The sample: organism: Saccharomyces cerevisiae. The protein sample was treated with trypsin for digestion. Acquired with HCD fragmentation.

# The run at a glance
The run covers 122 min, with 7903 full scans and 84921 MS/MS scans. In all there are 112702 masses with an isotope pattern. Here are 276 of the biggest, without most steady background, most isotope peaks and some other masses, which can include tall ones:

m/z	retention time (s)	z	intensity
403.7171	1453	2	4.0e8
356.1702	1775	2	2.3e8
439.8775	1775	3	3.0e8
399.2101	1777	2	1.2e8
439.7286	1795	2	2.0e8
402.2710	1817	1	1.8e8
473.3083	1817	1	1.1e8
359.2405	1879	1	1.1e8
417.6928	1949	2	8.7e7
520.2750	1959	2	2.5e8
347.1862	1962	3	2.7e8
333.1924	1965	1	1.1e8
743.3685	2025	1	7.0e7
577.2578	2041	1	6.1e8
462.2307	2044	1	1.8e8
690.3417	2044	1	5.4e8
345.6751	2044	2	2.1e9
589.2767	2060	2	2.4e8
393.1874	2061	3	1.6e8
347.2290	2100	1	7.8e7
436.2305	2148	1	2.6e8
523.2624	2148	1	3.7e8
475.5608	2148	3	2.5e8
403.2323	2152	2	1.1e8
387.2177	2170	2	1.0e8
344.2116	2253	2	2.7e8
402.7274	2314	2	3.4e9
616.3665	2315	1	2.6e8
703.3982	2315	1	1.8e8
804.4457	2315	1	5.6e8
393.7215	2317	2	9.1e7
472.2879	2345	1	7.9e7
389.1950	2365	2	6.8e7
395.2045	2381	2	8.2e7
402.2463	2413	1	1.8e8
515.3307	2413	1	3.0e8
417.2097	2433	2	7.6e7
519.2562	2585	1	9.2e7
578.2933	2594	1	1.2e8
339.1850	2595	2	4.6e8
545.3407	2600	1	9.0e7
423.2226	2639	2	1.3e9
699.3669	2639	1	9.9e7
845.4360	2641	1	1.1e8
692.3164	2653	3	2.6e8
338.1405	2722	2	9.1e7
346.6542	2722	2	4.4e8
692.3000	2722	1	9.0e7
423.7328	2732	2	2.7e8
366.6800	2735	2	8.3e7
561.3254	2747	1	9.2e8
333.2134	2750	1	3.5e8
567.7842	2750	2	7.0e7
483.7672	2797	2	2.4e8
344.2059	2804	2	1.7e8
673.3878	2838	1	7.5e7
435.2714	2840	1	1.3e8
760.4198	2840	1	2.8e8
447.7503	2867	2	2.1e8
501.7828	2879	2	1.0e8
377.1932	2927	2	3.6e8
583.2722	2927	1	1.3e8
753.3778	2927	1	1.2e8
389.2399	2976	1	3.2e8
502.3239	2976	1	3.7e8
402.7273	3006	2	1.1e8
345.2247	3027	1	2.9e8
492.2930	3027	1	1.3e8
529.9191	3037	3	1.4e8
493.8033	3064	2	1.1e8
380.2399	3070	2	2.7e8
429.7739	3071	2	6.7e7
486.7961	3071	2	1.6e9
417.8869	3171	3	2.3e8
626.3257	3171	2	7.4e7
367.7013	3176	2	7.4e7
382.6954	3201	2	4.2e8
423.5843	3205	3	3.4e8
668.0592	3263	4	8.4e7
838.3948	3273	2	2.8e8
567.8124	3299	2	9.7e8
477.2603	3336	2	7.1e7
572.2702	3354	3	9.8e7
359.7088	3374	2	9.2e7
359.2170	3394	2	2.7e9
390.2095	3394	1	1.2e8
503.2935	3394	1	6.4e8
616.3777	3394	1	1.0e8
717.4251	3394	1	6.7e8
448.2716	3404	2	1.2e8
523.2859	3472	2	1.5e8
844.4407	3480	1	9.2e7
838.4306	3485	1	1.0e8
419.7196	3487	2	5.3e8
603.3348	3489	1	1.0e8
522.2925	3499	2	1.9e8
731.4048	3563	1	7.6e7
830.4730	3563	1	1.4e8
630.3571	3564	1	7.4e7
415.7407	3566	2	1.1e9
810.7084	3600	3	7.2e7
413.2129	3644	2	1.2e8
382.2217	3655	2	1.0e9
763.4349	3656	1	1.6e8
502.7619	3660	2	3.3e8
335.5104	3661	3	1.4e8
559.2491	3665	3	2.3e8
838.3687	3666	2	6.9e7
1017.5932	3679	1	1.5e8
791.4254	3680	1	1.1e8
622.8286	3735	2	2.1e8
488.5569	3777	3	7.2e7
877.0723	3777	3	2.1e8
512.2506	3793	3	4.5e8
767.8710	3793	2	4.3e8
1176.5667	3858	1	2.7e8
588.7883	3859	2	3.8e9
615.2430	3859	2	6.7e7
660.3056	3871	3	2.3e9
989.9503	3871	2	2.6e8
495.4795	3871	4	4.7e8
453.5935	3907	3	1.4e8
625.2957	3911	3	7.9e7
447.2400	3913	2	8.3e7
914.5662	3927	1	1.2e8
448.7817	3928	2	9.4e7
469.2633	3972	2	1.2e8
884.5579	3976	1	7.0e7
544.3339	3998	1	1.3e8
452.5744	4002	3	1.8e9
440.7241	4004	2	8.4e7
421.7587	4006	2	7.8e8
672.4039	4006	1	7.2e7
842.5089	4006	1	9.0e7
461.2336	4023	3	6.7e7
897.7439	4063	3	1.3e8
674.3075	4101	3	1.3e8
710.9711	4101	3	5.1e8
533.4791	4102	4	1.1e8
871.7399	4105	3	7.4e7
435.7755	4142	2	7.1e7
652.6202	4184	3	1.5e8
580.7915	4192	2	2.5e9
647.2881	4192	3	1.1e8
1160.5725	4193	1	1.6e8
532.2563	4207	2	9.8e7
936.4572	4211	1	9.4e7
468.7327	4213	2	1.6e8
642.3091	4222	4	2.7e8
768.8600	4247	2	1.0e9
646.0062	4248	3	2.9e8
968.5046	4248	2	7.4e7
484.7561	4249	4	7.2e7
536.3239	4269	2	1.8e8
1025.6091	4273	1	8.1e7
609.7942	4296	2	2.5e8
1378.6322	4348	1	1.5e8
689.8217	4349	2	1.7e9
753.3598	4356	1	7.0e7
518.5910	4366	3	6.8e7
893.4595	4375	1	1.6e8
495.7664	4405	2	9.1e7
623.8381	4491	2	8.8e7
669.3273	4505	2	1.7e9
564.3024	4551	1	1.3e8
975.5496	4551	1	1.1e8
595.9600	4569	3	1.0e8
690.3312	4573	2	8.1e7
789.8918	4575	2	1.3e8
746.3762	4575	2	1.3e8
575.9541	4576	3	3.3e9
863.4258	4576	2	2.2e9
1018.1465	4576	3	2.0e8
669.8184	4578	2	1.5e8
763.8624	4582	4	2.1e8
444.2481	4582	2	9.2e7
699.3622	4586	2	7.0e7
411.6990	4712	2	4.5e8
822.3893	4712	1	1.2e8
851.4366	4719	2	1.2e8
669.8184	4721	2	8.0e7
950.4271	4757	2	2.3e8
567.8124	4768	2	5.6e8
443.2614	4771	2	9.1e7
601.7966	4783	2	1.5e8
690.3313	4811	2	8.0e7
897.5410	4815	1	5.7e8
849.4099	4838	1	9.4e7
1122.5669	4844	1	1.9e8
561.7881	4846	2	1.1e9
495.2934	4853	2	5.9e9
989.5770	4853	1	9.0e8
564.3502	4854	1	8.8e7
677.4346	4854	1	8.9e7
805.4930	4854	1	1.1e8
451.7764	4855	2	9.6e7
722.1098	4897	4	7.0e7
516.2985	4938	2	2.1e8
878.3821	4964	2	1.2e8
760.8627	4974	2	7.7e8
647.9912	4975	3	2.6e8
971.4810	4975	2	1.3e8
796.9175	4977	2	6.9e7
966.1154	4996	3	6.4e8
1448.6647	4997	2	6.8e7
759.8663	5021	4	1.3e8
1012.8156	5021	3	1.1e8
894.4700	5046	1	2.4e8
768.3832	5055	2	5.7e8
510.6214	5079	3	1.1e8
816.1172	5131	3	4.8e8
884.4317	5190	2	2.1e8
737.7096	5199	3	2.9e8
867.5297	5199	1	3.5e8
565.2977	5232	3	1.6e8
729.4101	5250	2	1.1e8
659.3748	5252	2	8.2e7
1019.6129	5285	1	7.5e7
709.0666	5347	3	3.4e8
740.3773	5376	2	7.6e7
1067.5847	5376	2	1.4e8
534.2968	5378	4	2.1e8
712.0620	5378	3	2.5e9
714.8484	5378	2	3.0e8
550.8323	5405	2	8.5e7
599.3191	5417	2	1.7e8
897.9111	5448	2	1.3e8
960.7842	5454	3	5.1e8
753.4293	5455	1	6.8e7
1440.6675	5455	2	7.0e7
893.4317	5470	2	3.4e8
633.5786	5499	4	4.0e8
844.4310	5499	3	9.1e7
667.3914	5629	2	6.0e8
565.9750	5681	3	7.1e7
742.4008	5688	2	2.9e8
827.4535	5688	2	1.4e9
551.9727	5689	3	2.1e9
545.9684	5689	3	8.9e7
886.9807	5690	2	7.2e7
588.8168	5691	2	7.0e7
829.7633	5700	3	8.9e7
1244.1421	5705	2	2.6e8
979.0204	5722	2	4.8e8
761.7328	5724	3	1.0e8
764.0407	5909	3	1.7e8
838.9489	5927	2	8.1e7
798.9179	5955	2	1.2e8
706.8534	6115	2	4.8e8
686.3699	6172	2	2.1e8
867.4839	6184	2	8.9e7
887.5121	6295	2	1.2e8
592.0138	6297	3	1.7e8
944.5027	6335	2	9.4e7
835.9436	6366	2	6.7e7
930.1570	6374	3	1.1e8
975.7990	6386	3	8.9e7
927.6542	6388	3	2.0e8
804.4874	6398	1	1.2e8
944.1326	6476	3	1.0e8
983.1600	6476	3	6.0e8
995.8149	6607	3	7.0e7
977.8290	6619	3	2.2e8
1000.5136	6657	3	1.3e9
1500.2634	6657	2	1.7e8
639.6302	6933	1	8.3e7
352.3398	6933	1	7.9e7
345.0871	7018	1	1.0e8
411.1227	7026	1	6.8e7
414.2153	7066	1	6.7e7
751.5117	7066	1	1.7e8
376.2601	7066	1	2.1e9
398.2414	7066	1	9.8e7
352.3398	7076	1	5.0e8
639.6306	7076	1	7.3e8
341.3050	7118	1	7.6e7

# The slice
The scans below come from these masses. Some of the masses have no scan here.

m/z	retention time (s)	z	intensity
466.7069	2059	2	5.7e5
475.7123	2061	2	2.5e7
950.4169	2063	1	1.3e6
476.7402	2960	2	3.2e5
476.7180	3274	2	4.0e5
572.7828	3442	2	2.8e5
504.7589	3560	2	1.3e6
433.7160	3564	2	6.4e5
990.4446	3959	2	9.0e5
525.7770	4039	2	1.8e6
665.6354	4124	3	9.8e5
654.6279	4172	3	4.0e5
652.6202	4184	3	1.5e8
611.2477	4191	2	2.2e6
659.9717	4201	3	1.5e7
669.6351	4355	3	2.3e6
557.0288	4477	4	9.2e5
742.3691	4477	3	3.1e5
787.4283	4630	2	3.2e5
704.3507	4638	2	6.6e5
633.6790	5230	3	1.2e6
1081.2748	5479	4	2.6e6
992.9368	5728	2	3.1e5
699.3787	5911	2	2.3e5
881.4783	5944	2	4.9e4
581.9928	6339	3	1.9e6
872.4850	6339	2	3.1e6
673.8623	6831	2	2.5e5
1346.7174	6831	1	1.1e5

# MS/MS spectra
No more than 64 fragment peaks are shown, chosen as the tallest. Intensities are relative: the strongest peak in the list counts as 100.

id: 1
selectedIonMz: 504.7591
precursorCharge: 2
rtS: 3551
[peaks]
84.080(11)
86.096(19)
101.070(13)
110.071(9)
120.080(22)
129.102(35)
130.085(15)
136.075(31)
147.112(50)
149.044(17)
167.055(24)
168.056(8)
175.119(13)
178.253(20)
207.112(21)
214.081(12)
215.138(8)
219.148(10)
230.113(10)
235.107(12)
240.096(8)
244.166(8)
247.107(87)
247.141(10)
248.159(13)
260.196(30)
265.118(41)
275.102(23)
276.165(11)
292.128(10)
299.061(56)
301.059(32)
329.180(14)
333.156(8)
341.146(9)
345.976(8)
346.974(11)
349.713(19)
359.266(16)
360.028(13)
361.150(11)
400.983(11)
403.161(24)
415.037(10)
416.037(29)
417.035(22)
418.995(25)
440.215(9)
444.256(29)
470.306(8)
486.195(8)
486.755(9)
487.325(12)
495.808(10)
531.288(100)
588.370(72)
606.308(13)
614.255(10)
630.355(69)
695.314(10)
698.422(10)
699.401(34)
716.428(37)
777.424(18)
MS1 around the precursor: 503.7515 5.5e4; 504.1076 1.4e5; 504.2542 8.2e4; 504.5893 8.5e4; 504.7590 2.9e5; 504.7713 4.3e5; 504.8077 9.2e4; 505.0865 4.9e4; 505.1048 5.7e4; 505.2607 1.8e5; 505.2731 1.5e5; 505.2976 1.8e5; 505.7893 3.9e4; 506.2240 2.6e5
Peak labels: y1 +R = 175.119 | y2 +T = 276.165 | y4 +PA = 444.256 | y5 +S = 531.288 | y6 +V = 630.355 | y7 +F = 777.424 | b3-H2O = 214.081 | b4-H2O = 361.150 | immonium F = 120.080
Top hit: GSSFVSPATR
ID confidence: secure

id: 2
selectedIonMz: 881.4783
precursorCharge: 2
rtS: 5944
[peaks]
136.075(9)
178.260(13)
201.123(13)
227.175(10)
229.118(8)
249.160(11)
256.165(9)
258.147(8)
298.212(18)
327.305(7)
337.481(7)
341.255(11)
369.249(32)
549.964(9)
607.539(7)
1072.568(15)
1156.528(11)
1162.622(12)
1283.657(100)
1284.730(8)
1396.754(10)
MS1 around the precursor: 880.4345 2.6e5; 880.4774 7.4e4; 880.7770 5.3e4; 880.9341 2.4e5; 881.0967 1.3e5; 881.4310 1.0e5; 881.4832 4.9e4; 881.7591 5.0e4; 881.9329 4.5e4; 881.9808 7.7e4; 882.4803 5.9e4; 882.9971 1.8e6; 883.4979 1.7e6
Peak labels: y10 = 1162.622 | b2 +SL = 201.123 | b3 +G = 258.147 | immonium Y = 136.075
Top hit: SLGASALLQVYNQVGNK
ID confidence: uncertain

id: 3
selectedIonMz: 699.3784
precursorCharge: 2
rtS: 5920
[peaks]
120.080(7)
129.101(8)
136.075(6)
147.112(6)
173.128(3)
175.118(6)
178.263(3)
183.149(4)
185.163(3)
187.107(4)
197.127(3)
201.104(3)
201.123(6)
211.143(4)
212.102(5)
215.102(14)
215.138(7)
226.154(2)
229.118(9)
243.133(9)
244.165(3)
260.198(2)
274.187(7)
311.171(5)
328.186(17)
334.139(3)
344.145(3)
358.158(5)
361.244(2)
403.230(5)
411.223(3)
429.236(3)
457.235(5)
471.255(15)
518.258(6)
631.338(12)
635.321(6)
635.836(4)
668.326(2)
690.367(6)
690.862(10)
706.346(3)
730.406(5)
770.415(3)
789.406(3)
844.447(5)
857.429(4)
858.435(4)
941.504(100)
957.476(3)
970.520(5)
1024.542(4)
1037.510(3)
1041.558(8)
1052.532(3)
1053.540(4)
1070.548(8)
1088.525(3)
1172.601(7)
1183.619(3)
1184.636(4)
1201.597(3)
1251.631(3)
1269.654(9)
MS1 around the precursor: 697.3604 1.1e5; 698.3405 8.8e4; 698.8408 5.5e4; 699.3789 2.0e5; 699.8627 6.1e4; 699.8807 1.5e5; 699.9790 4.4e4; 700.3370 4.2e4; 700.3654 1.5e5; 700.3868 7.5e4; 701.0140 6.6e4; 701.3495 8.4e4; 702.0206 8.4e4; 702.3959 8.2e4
Peak labels: y1 +K = 147.112 | y2 +L = 260.198 | y3 +T = 361.244 | y6 +FFD = 770.415 | y7 +S = 857.429 | y8 +L = 970.520 | y9 +A = 1041.558 | y10 +M = 1172.601 | y11 +P = 1269.654 | y11++ = 635.321 | b2 +KP = 226.154 | b9 = 1037.510 | b11 +TL = 1251.631 | y1-H2O = 129.101 | y9-NH3 = 1024.542 | precursor-H2O++ = 690.367 | precursor-NH3++ = 690.862 | immonium F = 120.080
Top hit: KPMALSFFDTLK
ID confidence: secure

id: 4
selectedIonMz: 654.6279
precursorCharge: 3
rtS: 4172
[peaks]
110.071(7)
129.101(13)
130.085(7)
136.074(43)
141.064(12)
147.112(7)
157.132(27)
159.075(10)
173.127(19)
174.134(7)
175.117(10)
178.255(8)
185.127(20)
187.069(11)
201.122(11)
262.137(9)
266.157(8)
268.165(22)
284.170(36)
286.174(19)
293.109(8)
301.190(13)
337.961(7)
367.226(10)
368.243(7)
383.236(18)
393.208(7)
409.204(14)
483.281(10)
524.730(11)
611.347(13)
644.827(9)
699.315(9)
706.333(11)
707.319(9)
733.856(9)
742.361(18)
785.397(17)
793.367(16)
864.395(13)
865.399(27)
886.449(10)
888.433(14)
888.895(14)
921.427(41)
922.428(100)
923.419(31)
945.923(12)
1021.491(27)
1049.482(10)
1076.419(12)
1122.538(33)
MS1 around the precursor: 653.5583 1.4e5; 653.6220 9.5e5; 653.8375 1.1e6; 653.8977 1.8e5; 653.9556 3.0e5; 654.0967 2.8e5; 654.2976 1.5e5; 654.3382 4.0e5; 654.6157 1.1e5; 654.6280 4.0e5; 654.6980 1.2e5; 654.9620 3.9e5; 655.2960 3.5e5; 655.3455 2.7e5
Peak labels: y1 +K = 147.112 | y2 +H = 284.170 | y3 +V = 383.236 | y5 +EV = 611.347 | y6 +C[+71.0371] = 785.397 | y6++ = 393.208 | y7 +T = 886.449 | y12++ = 742.361 | y15++ +DYE = 945.923 | b2 +AD = 187.069 | b9 = 1076.419 | y1-H2O = 129.101 | y1-NH3 = 130.085 | a2 = 159.075 | immonium H = 110.071 | immonium Y = 136.074
Top hit: ADYESHN[-17.0265]LYTC[+71.0371]EVVHK
ID confidence: outside chance

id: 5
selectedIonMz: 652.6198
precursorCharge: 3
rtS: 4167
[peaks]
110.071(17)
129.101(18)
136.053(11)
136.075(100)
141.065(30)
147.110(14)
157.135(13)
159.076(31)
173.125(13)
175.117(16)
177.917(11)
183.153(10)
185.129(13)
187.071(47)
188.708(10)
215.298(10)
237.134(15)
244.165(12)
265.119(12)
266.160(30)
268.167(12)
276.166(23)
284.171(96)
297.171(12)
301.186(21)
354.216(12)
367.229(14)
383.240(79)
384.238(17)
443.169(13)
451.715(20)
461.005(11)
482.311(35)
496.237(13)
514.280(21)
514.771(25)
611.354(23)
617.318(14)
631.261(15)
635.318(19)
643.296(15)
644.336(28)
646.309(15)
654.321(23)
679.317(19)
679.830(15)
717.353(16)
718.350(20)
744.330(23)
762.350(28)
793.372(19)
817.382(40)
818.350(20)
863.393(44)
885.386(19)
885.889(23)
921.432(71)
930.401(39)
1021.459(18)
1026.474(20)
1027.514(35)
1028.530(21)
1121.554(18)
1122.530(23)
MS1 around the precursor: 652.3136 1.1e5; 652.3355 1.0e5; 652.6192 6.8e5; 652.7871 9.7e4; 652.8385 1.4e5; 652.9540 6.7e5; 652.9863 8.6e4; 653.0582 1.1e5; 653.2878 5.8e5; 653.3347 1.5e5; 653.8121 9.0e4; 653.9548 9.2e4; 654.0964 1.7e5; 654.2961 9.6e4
Peak labels: y1 +K = 147.110 | y2 +H = 284.171 | y3 +V = 383.240 | y4 +V = 482.311 | y5 +E = 611.354 | y6 +C[+47.9847] = 762.350 | y7 +T = 863.393 | y8 +Y = 1026.474 | y14++ = 885.386 | b2 +AD = 187.071 | b8 = 930.401 | y1-H2O = 129.101 | y2-H2O = 266.160 | y5-H2O++ = 297.171 | y6-H2O = 744.330 | y9-NH3 = 1122.530 | a2 = 159.076 | VH internal = 237.134 | YT internal = 265.119 | immonium H = 110.071 | immonium Y = 136.075 | y14++ iso1 = 885.889
Top hit: ADYESHNLYTC[+47.9847]EVVHK
ID confidence: uncertain

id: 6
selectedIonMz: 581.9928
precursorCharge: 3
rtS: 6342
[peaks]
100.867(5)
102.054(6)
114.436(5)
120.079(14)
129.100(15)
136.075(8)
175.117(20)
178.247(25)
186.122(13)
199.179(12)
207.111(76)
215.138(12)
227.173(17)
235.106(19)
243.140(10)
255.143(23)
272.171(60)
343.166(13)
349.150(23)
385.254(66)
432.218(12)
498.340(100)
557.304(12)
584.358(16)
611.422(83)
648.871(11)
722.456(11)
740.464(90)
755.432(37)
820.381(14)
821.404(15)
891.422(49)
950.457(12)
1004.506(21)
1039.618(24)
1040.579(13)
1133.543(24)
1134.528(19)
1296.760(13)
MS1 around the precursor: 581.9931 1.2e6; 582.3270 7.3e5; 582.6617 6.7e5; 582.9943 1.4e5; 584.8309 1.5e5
Peak labels: y1 +R = 175.117 | y2 +P = 272.171 | y3 +I = 385.254 | y4 +L = 498.340 | y5 +L = 611.422 | y6 +E = 740.464 | y9 +DAI = 1039.618 | y10++ +K = 584.358 | y11 +E = 1296.760 | y11++ = 648.871 | y13++ +NV = 755.432 | b2 +SF = 235.106 | b3 +N = 349.150 | b7 = 820.381 | b8 +A = 891.422 | b9 +I = 1004.506 | b10 +E = 1133.543 | y2-NH3 = 255.143 | y6-H2O = 722.456 | a2 = 207.111 | LL-CO internal = 199.179 | LL internal = 227.173 | immonium E = 102.054 | immonium F = 120.079
Top hit: SFNVEKDAIELLIPR
ID confidence: secure

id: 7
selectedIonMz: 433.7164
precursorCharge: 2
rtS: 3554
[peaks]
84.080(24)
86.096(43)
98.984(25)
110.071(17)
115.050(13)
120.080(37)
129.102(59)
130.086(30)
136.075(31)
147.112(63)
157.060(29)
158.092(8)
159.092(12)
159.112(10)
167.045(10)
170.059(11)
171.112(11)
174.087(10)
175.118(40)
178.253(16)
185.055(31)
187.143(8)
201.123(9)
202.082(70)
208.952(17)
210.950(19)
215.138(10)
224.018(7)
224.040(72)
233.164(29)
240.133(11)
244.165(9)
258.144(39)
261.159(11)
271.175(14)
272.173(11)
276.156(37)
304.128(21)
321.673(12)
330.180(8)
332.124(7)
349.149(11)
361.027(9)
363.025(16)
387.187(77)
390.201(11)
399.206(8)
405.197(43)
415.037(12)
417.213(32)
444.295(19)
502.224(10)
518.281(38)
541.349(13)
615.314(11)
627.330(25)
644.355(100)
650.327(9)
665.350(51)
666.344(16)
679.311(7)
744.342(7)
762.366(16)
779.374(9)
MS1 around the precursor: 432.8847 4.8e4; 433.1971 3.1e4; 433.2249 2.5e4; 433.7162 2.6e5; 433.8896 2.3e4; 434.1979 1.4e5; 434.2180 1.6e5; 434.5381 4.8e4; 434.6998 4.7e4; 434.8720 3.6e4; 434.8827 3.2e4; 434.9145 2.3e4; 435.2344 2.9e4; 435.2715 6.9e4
Peak labels: y1 +K = 147.112 | y2 +E = 276.156 | y3 +E = 405.197 | y4 +I = 518.281 | y5 +F = 665.350 | y6++ +N = 390.201 | b2 +SN = 202.082 | b3 +F = 349.149 | y1-H2O = 129.102 | y1-NH3 = 130.086 | y2-H2O = 258.144 | y3-H2O = 387.187 | y6-NH3 = 762.366 | b2-NH3 = 185.055 | b3-NH3 = 332.124 | a2 = 174.087 | FI-CO internal = 233.164 | FI internal = 261.159 | immonium K-NH3 = 84.080 | immonium L/I = 86.096 | immonium F = 120.080
Top hit: SNFIEEK
ID confidence: secure

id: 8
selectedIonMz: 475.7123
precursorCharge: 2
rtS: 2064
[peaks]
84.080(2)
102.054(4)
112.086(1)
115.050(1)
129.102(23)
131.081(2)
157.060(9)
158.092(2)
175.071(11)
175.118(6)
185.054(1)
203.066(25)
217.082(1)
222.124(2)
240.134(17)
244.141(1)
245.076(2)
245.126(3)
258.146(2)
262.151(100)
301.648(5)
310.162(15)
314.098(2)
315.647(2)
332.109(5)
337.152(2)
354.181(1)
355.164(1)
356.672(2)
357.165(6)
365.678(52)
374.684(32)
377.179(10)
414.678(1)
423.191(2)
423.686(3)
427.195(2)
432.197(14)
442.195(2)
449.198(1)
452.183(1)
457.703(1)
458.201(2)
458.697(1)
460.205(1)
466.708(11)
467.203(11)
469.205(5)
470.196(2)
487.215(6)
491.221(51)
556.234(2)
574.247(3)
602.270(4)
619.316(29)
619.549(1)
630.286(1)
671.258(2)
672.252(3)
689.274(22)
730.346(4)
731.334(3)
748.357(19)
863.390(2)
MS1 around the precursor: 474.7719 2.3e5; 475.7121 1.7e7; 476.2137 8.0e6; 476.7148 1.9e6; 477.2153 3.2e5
Peak labels: y1 +R = 175.118 | y2 +S = 262.151 | y3 +D = 377.179 | y4 +N = 491.221 | y5 +K = 619.316 | y5++ = 310.162 | y6 +E = 748.357 | y6++ = 374.684 | y7 +D = 863.390 | y7++ = 432.197 | b2 +SD = 203.066 | b3 +E = 332.109 | b4 +K = 460.205 | b5 +N = 574.247 | b6 +D = 689.274 | y1-NH3 = 158.092 | y2-H2O = 244.141 | y2-NH3 = 245.126 | y5-NH3++ = 301.648 | y6-H2O = 730.346 | y6-NH3 = 731.334 | y6-H2O++ = 365.678 | y7-H2O++ = 423.191 | y7-NH3++ = 423.686 | b2-H2O = 185.054 | b3-H2O = 314.098 | b4-H2O = 442.195 | b5-H2O = 556.234 | b6-H2O = 671.258 | b6-NH3 = 672.252 | a2 = 175.071 | precursor-H2O++ = 466.708 | precursor-NH3++ = 467.203 | DE-CO internal = 217.082 | EK-H2O internal = 240.134 | DE internal = 245.076 | EK internal = 258.146 | DEKN internal = 487.215 | immonium K-NH3 = 84.080 | immonium E = 102.054 | immonium R-NH3 = 112.086
Top hit: SDEKNDSR
ID confidence: secure

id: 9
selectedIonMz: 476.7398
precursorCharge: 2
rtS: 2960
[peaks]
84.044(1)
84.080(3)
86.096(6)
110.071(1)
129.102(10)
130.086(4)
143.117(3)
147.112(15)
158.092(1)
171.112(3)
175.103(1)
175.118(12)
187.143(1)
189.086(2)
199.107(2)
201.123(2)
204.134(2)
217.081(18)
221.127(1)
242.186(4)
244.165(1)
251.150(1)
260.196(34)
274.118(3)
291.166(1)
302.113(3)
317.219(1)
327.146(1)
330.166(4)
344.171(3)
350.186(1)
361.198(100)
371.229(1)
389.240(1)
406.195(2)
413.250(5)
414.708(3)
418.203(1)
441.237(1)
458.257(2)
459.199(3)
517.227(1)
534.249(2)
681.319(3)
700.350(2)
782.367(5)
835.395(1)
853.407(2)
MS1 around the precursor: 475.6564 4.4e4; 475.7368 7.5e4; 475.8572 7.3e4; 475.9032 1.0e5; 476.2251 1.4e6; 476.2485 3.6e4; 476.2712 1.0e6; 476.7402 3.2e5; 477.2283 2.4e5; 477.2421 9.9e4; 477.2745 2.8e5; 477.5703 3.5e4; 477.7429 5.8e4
Peak labels: y1 +K = 147.112 | y3 +GS = 291.166 | y4 +D = 406.195 | y5 +Q = 534.249 | y6 +F = 681.319 | y7 +T = 782.367 | y8 +A = 853.407 | b2 +VA = 171.112 | y1-H2O = 129.102 | y1-NH3 = 130.086 | y5-NH3 = 517.227 | y8-H2O = 835.395 | y8-H2O++ = 418.203 | a2 = 143.117 | a3 = 244.165 | immonium Q-NH3 = 84.044 | immonium K-NH3 = 84.080
Top hit: VATFQDGSK
ID confidence: secure

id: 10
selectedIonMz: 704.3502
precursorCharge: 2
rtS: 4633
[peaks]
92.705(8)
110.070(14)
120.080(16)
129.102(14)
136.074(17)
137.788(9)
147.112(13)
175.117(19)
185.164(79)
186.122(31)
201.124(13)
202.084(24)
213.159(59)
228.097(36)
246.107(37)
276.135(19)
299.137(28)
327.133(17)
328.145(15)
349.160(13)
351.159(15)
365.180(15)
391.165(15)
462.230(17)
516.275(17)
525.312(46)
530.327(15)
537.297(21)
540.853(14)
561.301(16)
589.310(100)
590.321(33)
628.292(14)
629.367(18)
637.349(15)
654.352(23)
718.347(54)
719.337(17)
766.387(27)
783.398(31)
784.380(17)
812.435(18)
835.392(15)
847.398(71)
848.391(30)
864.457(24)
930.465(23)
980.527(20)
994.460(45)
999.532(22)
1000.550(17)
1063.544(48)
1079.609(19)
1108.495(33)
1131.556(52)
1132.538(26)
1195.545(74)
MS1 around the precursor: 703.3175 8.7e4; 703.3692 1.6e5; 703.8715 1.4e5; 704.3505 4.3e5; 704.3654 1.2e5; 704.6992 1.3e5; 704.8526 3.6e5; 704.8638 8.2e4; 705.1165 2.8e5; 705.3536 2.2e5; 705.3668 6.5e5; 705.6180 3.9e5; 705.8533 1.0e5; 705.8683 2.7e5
Peak labels: y1 +R = 175.117 | y5 = 589.310 | y6 +E = 718.347 | y7 +E = 847.398 | y8 +F = 994.460 | y9 +N = 1108.495 | y10 +S = 1195.545 | b2 +VL = 213.159 | b5 +SNF = 561.301 | y5-CH4SO = 525.312 | y6-CH4SO = 654.352 | y7-CH4SO = 783.398 | y8-CH4SO = 930.465 | a2 = 185.164 | LSNF internal = 462.230 | immonium F = 120.080
Top hit: VLSNFEEPGLM[Oxidation]R
ID confidence: secure

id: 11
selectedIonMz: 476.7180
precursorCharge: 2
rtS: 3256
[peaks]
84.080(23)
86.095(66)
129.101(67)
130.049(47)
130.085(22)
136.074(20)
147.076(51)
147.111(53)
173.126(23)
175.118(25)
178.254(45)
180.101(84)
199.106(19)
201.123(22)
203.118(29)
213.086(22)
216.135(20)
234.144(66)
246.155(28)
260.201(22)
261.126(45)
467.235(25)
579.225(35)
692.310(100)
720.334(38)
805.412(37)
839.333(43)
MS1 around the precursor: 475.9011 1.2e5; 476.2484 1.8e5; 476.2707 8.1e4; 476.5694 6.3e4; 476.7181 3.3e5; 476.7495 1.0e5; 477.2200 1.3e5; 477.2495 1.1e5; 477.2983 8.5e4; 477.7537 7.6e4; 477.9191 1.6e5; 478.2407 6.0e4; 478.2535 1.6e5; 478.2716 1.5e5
Peak labels: y1 +K = 147.111 | y2 +S = 234.144 | y5 +DDD = 579.225 | y6 +I = 692.310 | y7 +M[Oxidation] = 839.333 | b2 +LM[Oxidation] = 261.126 | y1-H2O = 129.101 | y1-NH3 = 130.085 | y2-H2O = 216.135 | immonium K-NH3 = 84.080 | immonium L/I = 86.095
Top hit: LM[Oxidation]IDDDSK
ID confidence: secure

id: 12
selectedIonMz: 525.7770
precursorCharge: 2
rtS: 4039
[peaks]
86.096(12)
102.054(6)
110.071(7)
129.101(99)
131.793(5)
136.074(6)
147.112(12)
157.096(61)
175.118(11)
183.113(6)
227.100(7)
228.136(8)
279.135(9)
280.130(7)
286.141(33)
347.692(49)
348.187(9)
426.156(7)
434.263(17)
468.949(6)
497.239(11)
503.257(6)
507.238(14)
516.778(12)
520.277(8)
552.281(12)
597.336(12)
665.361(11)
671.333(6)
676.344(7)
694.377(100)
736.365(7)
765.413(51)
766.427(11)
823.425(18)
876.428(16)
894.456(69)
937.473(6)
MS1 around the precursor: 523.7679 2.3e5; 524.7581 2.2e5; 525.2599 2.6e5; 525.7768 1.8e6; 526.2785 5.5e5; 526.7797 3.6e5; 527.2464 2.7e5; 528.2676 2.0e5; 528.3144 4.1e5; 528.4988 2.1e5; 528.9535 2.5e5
Peak labels: y1 +K = 147.112 | y4 +SSL = 434.263 | y6 +PY = 694.377 | y6++ = 347.692 | y7 +A = 765.413 | y8 +E = 894.456 | b2 +GV = 157.096 | b3 +E = 286.141 | a2 = 129.101 | precursor-H2O++ = 516.778 | immonium L/I = 86.096 | immonium E = 102.054 | immonium Y = 136.074
Top hit: GVEAPYSSLK
ID confidence: secure

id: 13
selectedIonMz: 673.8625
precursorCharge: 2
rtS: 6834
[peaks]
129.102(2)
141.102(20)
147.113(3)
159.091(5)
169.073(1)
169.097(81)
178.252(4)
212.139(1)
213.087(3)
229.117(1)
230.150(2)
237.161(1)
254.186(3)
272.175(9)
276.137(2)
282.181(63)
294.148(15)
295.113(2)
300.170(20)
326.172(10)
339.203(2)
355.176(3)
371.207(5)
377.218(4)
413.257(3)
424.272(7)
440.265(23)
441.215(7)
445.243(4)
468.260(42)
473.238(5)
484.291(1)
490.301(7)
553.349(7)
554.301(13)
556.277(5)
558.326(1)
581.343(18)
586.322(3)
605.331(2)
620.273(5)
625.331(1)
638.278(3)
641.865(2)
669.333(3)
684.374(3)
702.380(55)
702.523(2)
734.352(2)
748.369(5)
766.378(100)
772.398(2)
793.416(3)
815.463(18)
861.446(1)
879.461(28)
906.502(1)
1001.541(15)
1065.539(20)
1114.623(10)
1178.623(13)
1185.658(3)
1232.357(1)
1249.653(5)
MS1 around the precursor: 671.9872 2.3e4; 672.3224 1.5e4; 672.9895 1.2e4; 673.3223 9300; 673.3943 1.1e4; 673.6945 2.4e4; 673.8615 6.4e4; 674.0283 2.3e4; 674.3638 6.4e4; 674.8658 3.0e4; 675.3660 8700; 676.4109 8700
Peak labels: y1 +K = 147.113 | y2 +M[Oxidation] = 294.148 | y3 +F = 441.215 | y4 +L = 554.301 | y5 +D = 669.333 | y6 +P = 766.378 | y7 +I = 879.461 | y8 +W = 1065.539 | y9 +L = 1178.623 | y10 +A = 1249.653 | y10++ = 625.331 | b2 +PA = 169.097 | b3 +L = 282.181 | b4 +W = 468.260 | b5 +I = 581.343 | b7 +PD = 793.416 | b8 +L = 906.502 | y1-H2O = 129.102 | y2-CH4SO = 230.150 | y2-H2O = 276.137 | y3-CH4SO = 377.218 | y4-CH4SO = 490.301 | y5-CH4SO = 605.331 | y6-CH4SO = 702.380 | y6-H2O = 748.369 | y7-CH4SO = 815.463 | y7-H2O = 861.446 | y8-CH4SO = 1001.541 | y9-CH4SO = 1114.623 | y10-CH4SO = 1185.658 | a2 = 141.102 | a3 = 254.186 | a4 = 440.265 | a5 = 553.349 | precursor-CH4SO++ = 641.865 | PD internal = 213.087 | DL internal = 229.117 | LW-CO internal = 272.175 | LW internal = 300.170 | IPD internal = 326.172 | ALW internal = 371.207 | LWI internal = 413.257 | PDLF internal = 473.238 | ALWI internal = 484.291 | PDLFM[Oxidation] internal = 620.273 | immonium W = 159.091
Top hit: PALWIPDLFM[Oxidation]K
ID confidence: secure

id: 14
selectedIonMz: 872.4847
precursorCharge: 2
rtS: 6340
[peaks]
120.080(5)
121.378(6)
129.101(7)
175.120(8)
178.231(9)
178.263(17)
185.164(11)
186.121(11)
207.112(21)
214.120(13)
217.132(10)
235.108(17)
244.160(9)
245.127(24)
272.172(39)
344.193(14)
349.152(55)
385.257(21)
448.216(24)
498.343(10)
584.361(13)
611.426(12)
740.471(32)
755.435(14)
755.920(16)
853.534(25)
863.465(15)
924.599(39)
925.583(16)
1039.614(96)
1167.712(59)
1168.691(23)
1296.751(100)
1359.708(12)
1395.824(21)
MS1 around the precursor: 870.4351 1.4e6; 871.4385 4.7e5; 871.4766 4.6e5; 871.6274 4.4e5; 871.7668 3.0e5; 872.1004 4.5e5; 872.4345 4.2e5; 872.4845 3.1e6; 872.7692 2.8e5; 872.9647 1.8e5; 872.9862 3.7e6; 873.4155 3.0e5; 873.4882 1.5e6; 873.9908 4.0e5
The same neutral mass as scan 6, in a different charge state and at about the same time. Recurring here: scan 6's y3, y4, y5, y6, y9, y10++, y11 and y13++.
Peak labels: y1 +R = 175.120 | y2 +P = 272.172 | y3 +I = 385.257 | y4 +L = 498.343 | y5 +L = 611.426 | y6 +E = 740.471 | y8 +AI = 924.599 | y9 +D = 1039.614 | y10 +K = 1167.712 | y10++ = 584.361 | y11 +E = 1296.751 | y12 +V = 1395.824 | y13++ +N = 755.435 | b2 +SF = 235.108 | b3 +N = 349.152 | b4 +V = 448.216 | b12 = 1359.708 | a2 = 207.112 | NV internal = 214.120 | immonium F = 120.080
Top hit: SFNVEKDAIELLIPR
ID confidence: secure

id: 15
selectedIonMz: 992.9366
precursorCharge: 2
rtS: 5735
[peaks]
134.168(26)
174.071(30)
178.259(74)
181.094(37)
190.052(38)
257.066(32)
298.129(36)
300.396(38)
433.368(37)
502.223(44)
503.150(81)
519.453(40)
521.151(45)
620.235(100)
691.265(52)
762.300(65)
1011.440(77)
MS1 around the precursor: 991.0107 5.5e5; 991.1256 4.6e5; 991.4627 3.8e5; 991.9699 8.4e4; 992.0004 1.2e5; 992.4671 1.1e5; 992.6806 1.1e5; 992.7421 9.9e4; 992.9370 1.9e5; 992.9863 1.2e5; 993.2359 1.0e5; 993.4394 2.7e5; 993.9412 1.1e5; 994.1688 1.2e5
Peak labels: y9 = 1011.440 | b1 +[+42.0106]-M[+15.9949] = 190.052 | b4 +DSE = 521.151 | b5 +V = 620.235 | b6 +A = 691.265 | b7 +A = 762.300 | b4-H2O = 503.150
Top hit: [+42.0106]-M[+15.9949]DSEVAALVIDNGSGM[+15.9949]C[+71.0371]K
ID confidence: probable

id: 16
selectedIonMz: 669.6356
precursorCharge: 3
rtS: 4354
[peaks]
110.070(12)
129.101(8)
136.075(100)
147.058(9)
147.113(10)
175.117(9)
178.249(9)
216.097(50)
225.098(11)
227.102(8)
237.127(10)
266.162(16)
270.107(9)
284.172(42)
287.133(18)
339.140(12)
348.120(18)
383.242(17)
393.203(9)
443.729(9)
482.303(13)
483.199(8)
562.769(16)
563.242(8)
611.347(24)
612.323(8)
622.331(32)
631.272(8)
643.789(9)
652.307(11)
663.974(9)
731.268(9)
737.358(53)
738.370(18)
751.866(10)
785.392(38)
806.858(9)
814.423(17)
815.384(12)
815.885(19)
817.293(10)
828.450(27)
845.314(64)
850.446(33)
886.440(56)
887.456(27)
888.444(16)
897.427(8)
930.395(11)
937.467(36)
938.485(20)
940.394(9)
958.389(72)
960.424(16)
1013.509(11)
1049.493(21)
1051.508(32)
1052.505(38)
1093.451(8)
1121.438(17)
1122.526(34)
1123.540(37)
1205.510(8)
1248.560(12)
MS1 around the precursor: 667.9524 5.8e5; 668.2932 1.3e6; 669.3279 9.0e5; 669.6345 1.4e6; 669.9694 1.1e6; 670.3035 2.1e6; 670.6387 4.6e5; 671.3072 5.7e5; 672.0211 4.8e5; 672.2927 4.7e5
Peak labels: y1 +K = 147.113 | y2 +H = 284.172 | y3 +V = 383.242 | y4 +V = 482.303 | y5 +E = 611.347 | y6 +C[+71.0371] = 785.392 | y6++ = 393.203 | y7 +T = 886.440 | y7++ = 443.729 | y8 +Y = 1049.493 | y13++ = 815.384 | b6 = 731.268 | b7 +N = 845.314 | b8 +L = 958.389 | b9 +Y = 1121.438 | y1-H2O = 129.101 | y2-H2O = 266.162 | b8-H2O = 940.394 | a8 = 930.395 | a9 = 1093.451 | SHN internal = 339.140 | immonium H = 110.070 | immonium Y = 136.075 | y13++ iso1 = 815.885
Top hit: [+27.9949]-ADYESHNLYTC[+71.0371]EVVHK
ID confidence: outside chance

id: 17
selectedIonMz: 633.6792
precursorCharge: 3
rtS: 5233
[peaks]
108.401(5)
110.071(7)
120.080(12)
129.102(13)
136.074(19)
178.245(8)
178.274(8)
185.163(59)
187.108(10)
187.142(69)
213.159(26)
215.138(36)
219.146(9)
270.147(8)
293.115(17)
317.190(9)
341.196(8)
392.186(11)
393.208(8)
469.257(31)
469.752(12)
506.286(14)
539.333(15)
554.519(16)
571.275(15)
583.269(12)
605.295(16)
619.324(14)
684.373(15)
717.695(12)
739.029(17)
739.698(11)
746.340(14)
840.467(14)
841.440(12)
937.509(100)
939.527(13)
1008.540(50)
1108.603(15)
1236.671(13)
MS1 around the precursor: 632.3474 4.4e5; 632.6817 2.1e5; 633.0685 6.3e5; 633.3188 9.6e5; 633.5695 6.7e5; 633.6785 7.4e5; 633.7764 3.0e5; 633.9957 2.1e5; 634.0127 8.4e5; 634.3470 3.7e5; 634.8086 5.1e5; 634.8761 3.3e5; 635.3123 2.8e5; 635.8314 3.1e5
Peak labels: y3 +HGK = 341.196 | y5 +TE = 571.275 | y6 +L = 684.373 | y8 +GV = 840.467 | y9 +P = 937.509 | y9++ = 469.257 | y10 +A = 1008.540 | y12 +EV = 1236.671 | b2 +LV = 213.159 | y1-H2O = 129.102 | y2-NH3 = 187.108 | a2 = 185.163 | LT-CO internal = 187.142 | LT internal = 215.138 | YE internal = 293.115 | immonium H = 110.071 | immonium Y = 136.074
Top hit: LVSSIYEVAPGVLTEHGK
ID confidence: probable

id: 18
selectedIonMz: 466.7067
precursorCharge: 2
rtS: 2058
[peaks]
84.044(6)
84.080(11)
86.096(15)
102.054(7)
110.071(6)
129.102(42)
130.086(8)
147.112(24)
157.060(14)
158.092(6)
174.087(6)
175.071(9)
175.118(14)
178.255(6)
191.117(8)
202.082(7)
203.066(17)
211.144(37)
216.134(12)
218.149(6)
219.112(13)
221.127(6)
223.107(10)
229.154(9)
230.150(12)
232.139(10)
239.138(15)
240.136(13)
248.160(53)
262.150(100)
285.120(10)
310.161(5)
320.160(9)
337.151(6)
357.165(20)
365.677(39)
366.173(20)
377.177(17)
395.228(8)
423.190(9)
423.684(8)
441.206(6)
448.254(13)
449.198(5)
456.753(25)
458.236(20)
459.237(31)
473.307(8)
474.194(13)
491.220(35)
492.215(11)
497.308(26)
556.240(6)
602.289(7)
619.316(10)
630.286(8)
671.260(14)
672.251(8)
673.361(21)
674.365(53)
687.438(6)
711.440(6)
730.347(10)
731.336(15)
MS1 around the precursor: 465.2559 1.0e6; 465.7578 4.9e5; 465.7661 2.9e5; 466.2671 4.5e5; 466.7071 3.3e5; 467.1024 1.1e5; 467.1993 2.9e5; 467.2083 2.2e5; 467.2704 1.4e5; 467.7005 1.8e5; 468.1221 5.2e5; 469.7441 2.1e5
Against scan 8, this peptide measures about 18.01 Da lighter. The peaks in common include scan 8's b2, y1, y2, y3, y4, y5 and y5++. Shifted by that mass, divided by the ion's charge: that scan's b5 to 556.240, b6 to 671.260, y6 to 730.347, y6++ to 365.677, y7++ to 423.190.
Peak labels: y1 +R = 175.118 | y2 +S = 262.150 | y3 +D = 377.177 | y4 +N = 491.220 | y5 +K = 619.316 | y5++ = 310.161 | y6 +E[Dehydrated] = 730.347 | y6++ = 365.677 | y7++ +D = 423.190 | b2 +SD = 203.066 | b5 +E[Dehydrated]KN = 556.240 | b6 +D = 671.260 | y1-NH3 = 158.092 | y4-NH3 = 474.194 | y5-NH3 = 602.289 | y6-NH3++ = 357.165 | a2 = 175.071 | immonium K-NH3 = 84.080
Top hit: SDE[Dehydrated]KNDSR
ID confidence: probable

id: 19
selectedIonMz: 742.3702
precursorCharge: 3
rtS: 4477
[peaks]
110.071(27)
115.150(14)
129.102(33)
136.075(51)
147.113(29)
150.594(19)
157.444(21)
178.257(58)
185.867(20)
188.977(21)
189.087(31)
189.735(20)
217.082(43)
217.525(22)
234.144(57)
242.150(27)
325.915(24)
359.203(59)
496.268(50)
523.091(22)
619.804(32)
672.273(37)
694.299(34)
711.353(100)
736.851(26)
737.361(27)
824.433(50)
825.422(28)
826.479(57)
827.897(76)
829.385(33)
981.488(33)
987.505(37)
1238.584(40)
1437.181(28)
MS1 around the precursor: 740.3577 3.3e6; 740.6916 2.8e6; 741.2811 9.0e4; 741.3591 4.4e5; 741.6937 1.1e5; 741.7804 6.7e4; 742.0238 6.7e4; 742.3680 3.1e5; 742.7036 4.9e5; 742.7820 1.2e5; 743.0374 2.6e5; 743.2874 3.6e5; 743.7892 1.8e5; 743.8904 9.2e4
Peak labels: y3 +PSR = 359.203 | y4 +H = 496.268 | y6 +SQ = 711.353 | y7 +I = 824.433 | y8 +Y = 987.505 | y14++ = 827.897 | b2 +SE = 217.082 | b9 = 981.488 | b11 +QE = 1238.584 | b11++ = 619.804 | a2 = 189.087 | LQ internal = 242.150 | immonium H = 110.071 | immonium Y = 136.075
Top hit: SELQIHSSVQEYISQHPSR
ID confidence: probable

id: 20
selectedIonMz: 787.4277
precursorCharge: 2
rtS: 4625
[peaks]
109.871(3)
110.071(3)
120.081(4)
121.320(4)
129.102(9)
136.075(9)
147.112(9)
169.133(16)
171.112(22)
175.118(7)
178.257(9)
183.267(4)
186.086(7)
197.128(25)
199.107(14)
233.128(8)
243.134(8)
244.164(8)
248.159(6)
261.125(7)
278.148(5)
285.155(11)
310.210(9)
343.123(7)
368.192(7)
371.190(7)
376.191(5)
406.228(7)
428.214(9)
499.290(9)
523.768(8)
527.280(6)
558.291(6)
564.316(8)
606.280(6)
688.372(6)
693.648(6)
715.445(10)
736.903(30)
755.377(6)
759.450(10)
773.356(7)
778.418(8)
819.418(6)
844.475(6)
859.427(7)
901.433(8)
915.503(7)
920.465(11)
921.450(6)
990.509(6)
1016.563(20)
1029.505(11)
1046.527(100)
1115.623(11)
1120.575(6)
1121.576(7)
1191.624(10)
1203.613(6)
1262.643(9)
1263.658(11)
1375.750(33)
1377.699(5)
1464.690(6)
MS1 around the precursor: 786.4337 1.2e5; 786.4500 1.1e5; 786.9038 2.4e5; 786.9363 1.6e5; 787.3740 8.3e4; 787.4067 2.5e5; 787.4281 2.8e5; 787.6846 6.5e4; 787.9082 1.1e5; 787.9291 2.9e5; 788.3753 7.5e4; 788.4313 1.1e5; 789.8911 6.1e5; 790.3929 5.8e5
Peak labels: y1 +K = 147.112 | y4 +TSA = 406.228 | y7 +PVI = 715.445 | y8 +E = 844.475 | y9 +A = 915.503 | y10 +T = 1016.563 | y11 +V = 1115.623 | y13 +PY = 1375.750 | y13++ = 688.372 | y14++ +P = 736.903 | b2 +TP = 199.107 | b5 +PYV = 558.291 | b8 +TAE = 859.427 | y1-H2O = 129.102 | b3-H2O = 278.148 | a2 = 171.112 | precursor-H2O++ = 778.418 | PVI internal = 310.210 | immonium Y = 136.075
Top hit: TPPYVTAEPVITSAK
ID confidence: secure

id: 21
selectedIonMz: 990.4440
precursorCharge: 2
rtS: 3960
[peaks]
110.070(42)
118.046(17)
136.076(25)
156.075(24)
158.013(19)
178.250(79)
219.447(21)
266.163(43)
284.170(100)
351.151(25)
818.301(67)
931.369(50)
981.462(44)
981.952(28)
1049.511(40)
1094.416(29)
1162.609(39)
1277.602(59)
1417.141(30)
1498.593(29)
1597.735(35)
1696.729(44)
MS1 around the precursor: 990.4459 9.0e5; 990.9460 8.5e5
Peak labels: y2 +HK = 284.170 | y8 = 1049.511 | y9 +L = 1162.609 | y10 +N[+0.9840] = 1277.602 | b7 = 818.301 | b8 +L = 931.369 | b12 = 1498.593 | b14 +VV = 1696.729 | y2-H2O = 266.163 | immonium H = 110.070 | immonium Y = 136.076
Top hit: ADYESHN[+0.9840]LYTC[+71.0371]EVVHK
ID confidence: favoured

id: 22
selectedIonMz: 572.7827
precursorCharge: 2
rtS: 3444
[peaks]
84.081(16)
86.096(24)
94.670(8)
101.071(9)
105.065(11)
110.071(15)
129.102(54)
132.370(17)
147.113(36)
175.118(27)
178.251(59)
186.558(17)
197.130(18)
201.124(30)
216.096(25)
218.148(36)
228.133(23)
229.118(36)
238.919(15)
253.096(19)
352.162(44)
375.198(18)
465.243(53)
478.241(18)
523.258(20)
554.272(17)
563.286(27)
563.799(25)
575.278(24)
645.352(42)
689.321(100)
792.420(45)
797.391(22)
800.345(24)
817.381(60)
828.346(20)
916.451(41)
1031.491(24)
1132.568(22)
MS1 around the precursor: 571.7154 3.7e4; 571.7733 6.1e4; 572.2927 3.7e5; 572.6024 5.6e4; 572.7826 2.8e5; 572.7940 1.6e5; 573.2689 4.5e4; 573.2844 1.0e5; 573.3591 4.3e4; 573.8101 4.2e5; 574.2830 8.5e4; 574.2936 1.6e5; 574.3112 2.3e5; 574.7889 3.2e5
Peak labels: y1 +R = 175.118 | y3 +AE = 375.198 | y5 +AE = 575.278 | y6 +N = 689.321 | y7 +Q = 817.381 | y8 +V = 916.451 | b2 +LD = 229.118 | y7-NH3 = 800.345 | a2 = 201.124 | immonium L/I = 86.096 | immonium Q = 101.071
Top hit: LDVQNAEAER
ID confidence: secure

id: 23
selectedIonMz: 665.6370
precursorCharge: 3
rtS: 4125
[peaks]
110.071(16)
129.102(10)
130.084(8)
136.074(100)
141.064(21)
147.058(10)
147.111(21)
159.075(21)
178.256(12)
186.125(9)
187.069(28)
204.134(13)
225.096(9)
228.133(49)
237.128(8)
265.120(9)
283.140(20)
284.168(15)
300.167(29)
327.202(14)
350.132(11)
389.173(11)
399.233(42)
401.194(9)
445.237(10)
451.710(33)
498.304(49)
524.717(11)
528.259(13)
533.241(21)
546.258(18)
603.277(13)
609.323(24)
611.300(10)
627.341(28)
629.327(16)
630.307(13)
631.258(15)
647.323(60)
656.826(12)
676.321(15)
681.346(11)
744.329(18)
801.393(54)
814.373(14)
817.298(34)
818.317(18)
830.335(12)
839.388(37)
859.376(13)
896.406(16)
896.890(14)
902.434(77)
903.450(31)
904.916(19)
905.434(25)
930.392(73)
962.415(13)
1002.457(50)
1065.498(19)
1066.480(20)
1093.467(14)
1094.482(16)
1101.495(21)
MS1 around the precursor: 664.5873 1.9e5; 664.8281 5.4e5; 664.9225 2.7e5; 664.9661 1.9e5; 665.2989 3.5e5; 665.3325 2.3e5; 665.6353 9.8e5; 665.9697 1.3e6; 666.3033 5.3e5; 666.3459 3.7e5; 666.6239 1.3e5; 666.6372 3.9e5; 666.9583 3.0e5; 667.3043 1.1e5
Peak labels: y1 +K = 147.111 | y2 +H[+15.9949] = 300.167 | y3 +V = 399.233 | y4 +V = 498.304 | y5 +E = 627.341 | y6 +C[+71.0371] = 801.393 | y6++ = 401.194 | y7 +T = 902.434 | y8 +Y = 1065.498 | y14++ = 904.916 | y15++ +D = 962.415 | b2 +AD = 187.069 | b3 +Y = 350.132 | b7 = 817.298 | b8 +L = 930.392 | b9 +Y = 1093.467 | y1-H2O = 129.102 | y1-NH3 = 130.084 | y2-NH3 = 283.140 | y5-H2O = 609.323 | y13-H2O++ = 814.373 | y14-NH3++ = 896.406 | a2 = 159.075 | SH internal = 225.096 | NL internal = 228.133 | immonium H = 110.071 | immonium Y = 136.074
Top hit: ADYESHNLYTC[+71.0371]EVVH[+15.9949]K
ID confidence: uncertain

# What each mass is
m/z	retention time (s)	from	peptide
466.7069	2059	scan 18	SDE[Dehydrated]KNDSR
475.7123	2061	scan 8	SDEKNDSR
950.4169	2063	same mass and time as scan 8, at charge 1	SDEKNDSR
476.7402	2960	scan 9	VATFQDGSK
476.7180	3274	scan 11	LM[Oxidation]IDDDSK
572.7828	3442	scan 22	LDVQNAEAER
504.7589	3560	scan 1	GSSFVSPATR
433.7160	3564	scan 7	SNFIEEK
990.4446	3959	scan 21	ADYESHN[+0.9840]LYTC[+71.0371]EVVHK (uncertain)
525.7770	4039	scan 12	GVEAPYSSLK
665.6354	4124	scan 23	ADYESHNLYTC[+71.0371]EVVH[+15.9949]K (only a guess)
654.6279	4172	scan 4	ADYESHN[-17.0265]LYTC[+71.0371]EVVHK (only a guess)
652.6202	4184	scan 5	ADYESHNLYTC[+47.9847]EVVHK (only a guess)
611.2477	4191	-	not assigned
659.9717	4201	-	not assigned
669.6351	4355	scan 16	[+27.9949]-ADYESHNLYTC[+71.0371]EVVHK (only a guess)
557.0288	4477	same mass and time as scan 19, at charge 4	SELQIHSSVQEYISQHPSR
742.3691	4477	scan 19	SELQIHSSVQEYISQHPSR
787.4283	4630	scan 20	TPPYVTAEPVITSAK
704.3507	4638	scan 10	VLSNFEEPGLM[Oxidation]R
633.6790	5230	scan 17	LVSSIYEVAPGVLTEHGK
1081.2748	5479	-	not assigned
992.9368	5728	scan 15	[+42.0106]-M[+15.9949]DSEVAALVIDNGSGM[+15.9949]C[+71.0371]K
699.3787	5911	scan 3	KPMALSFFDTLK
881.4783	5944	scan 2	SLGASALLQVYNQVGNK (uncertain)
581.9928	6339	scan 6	SFNVEKDAIELLIPR
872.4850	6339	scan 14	SFNVEKDAIELLIPR
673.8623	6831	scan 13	PALWIPDLFM[Oxidation]K
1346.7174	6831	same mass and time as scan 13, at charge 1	PALWIPDLFM[Oxidation]K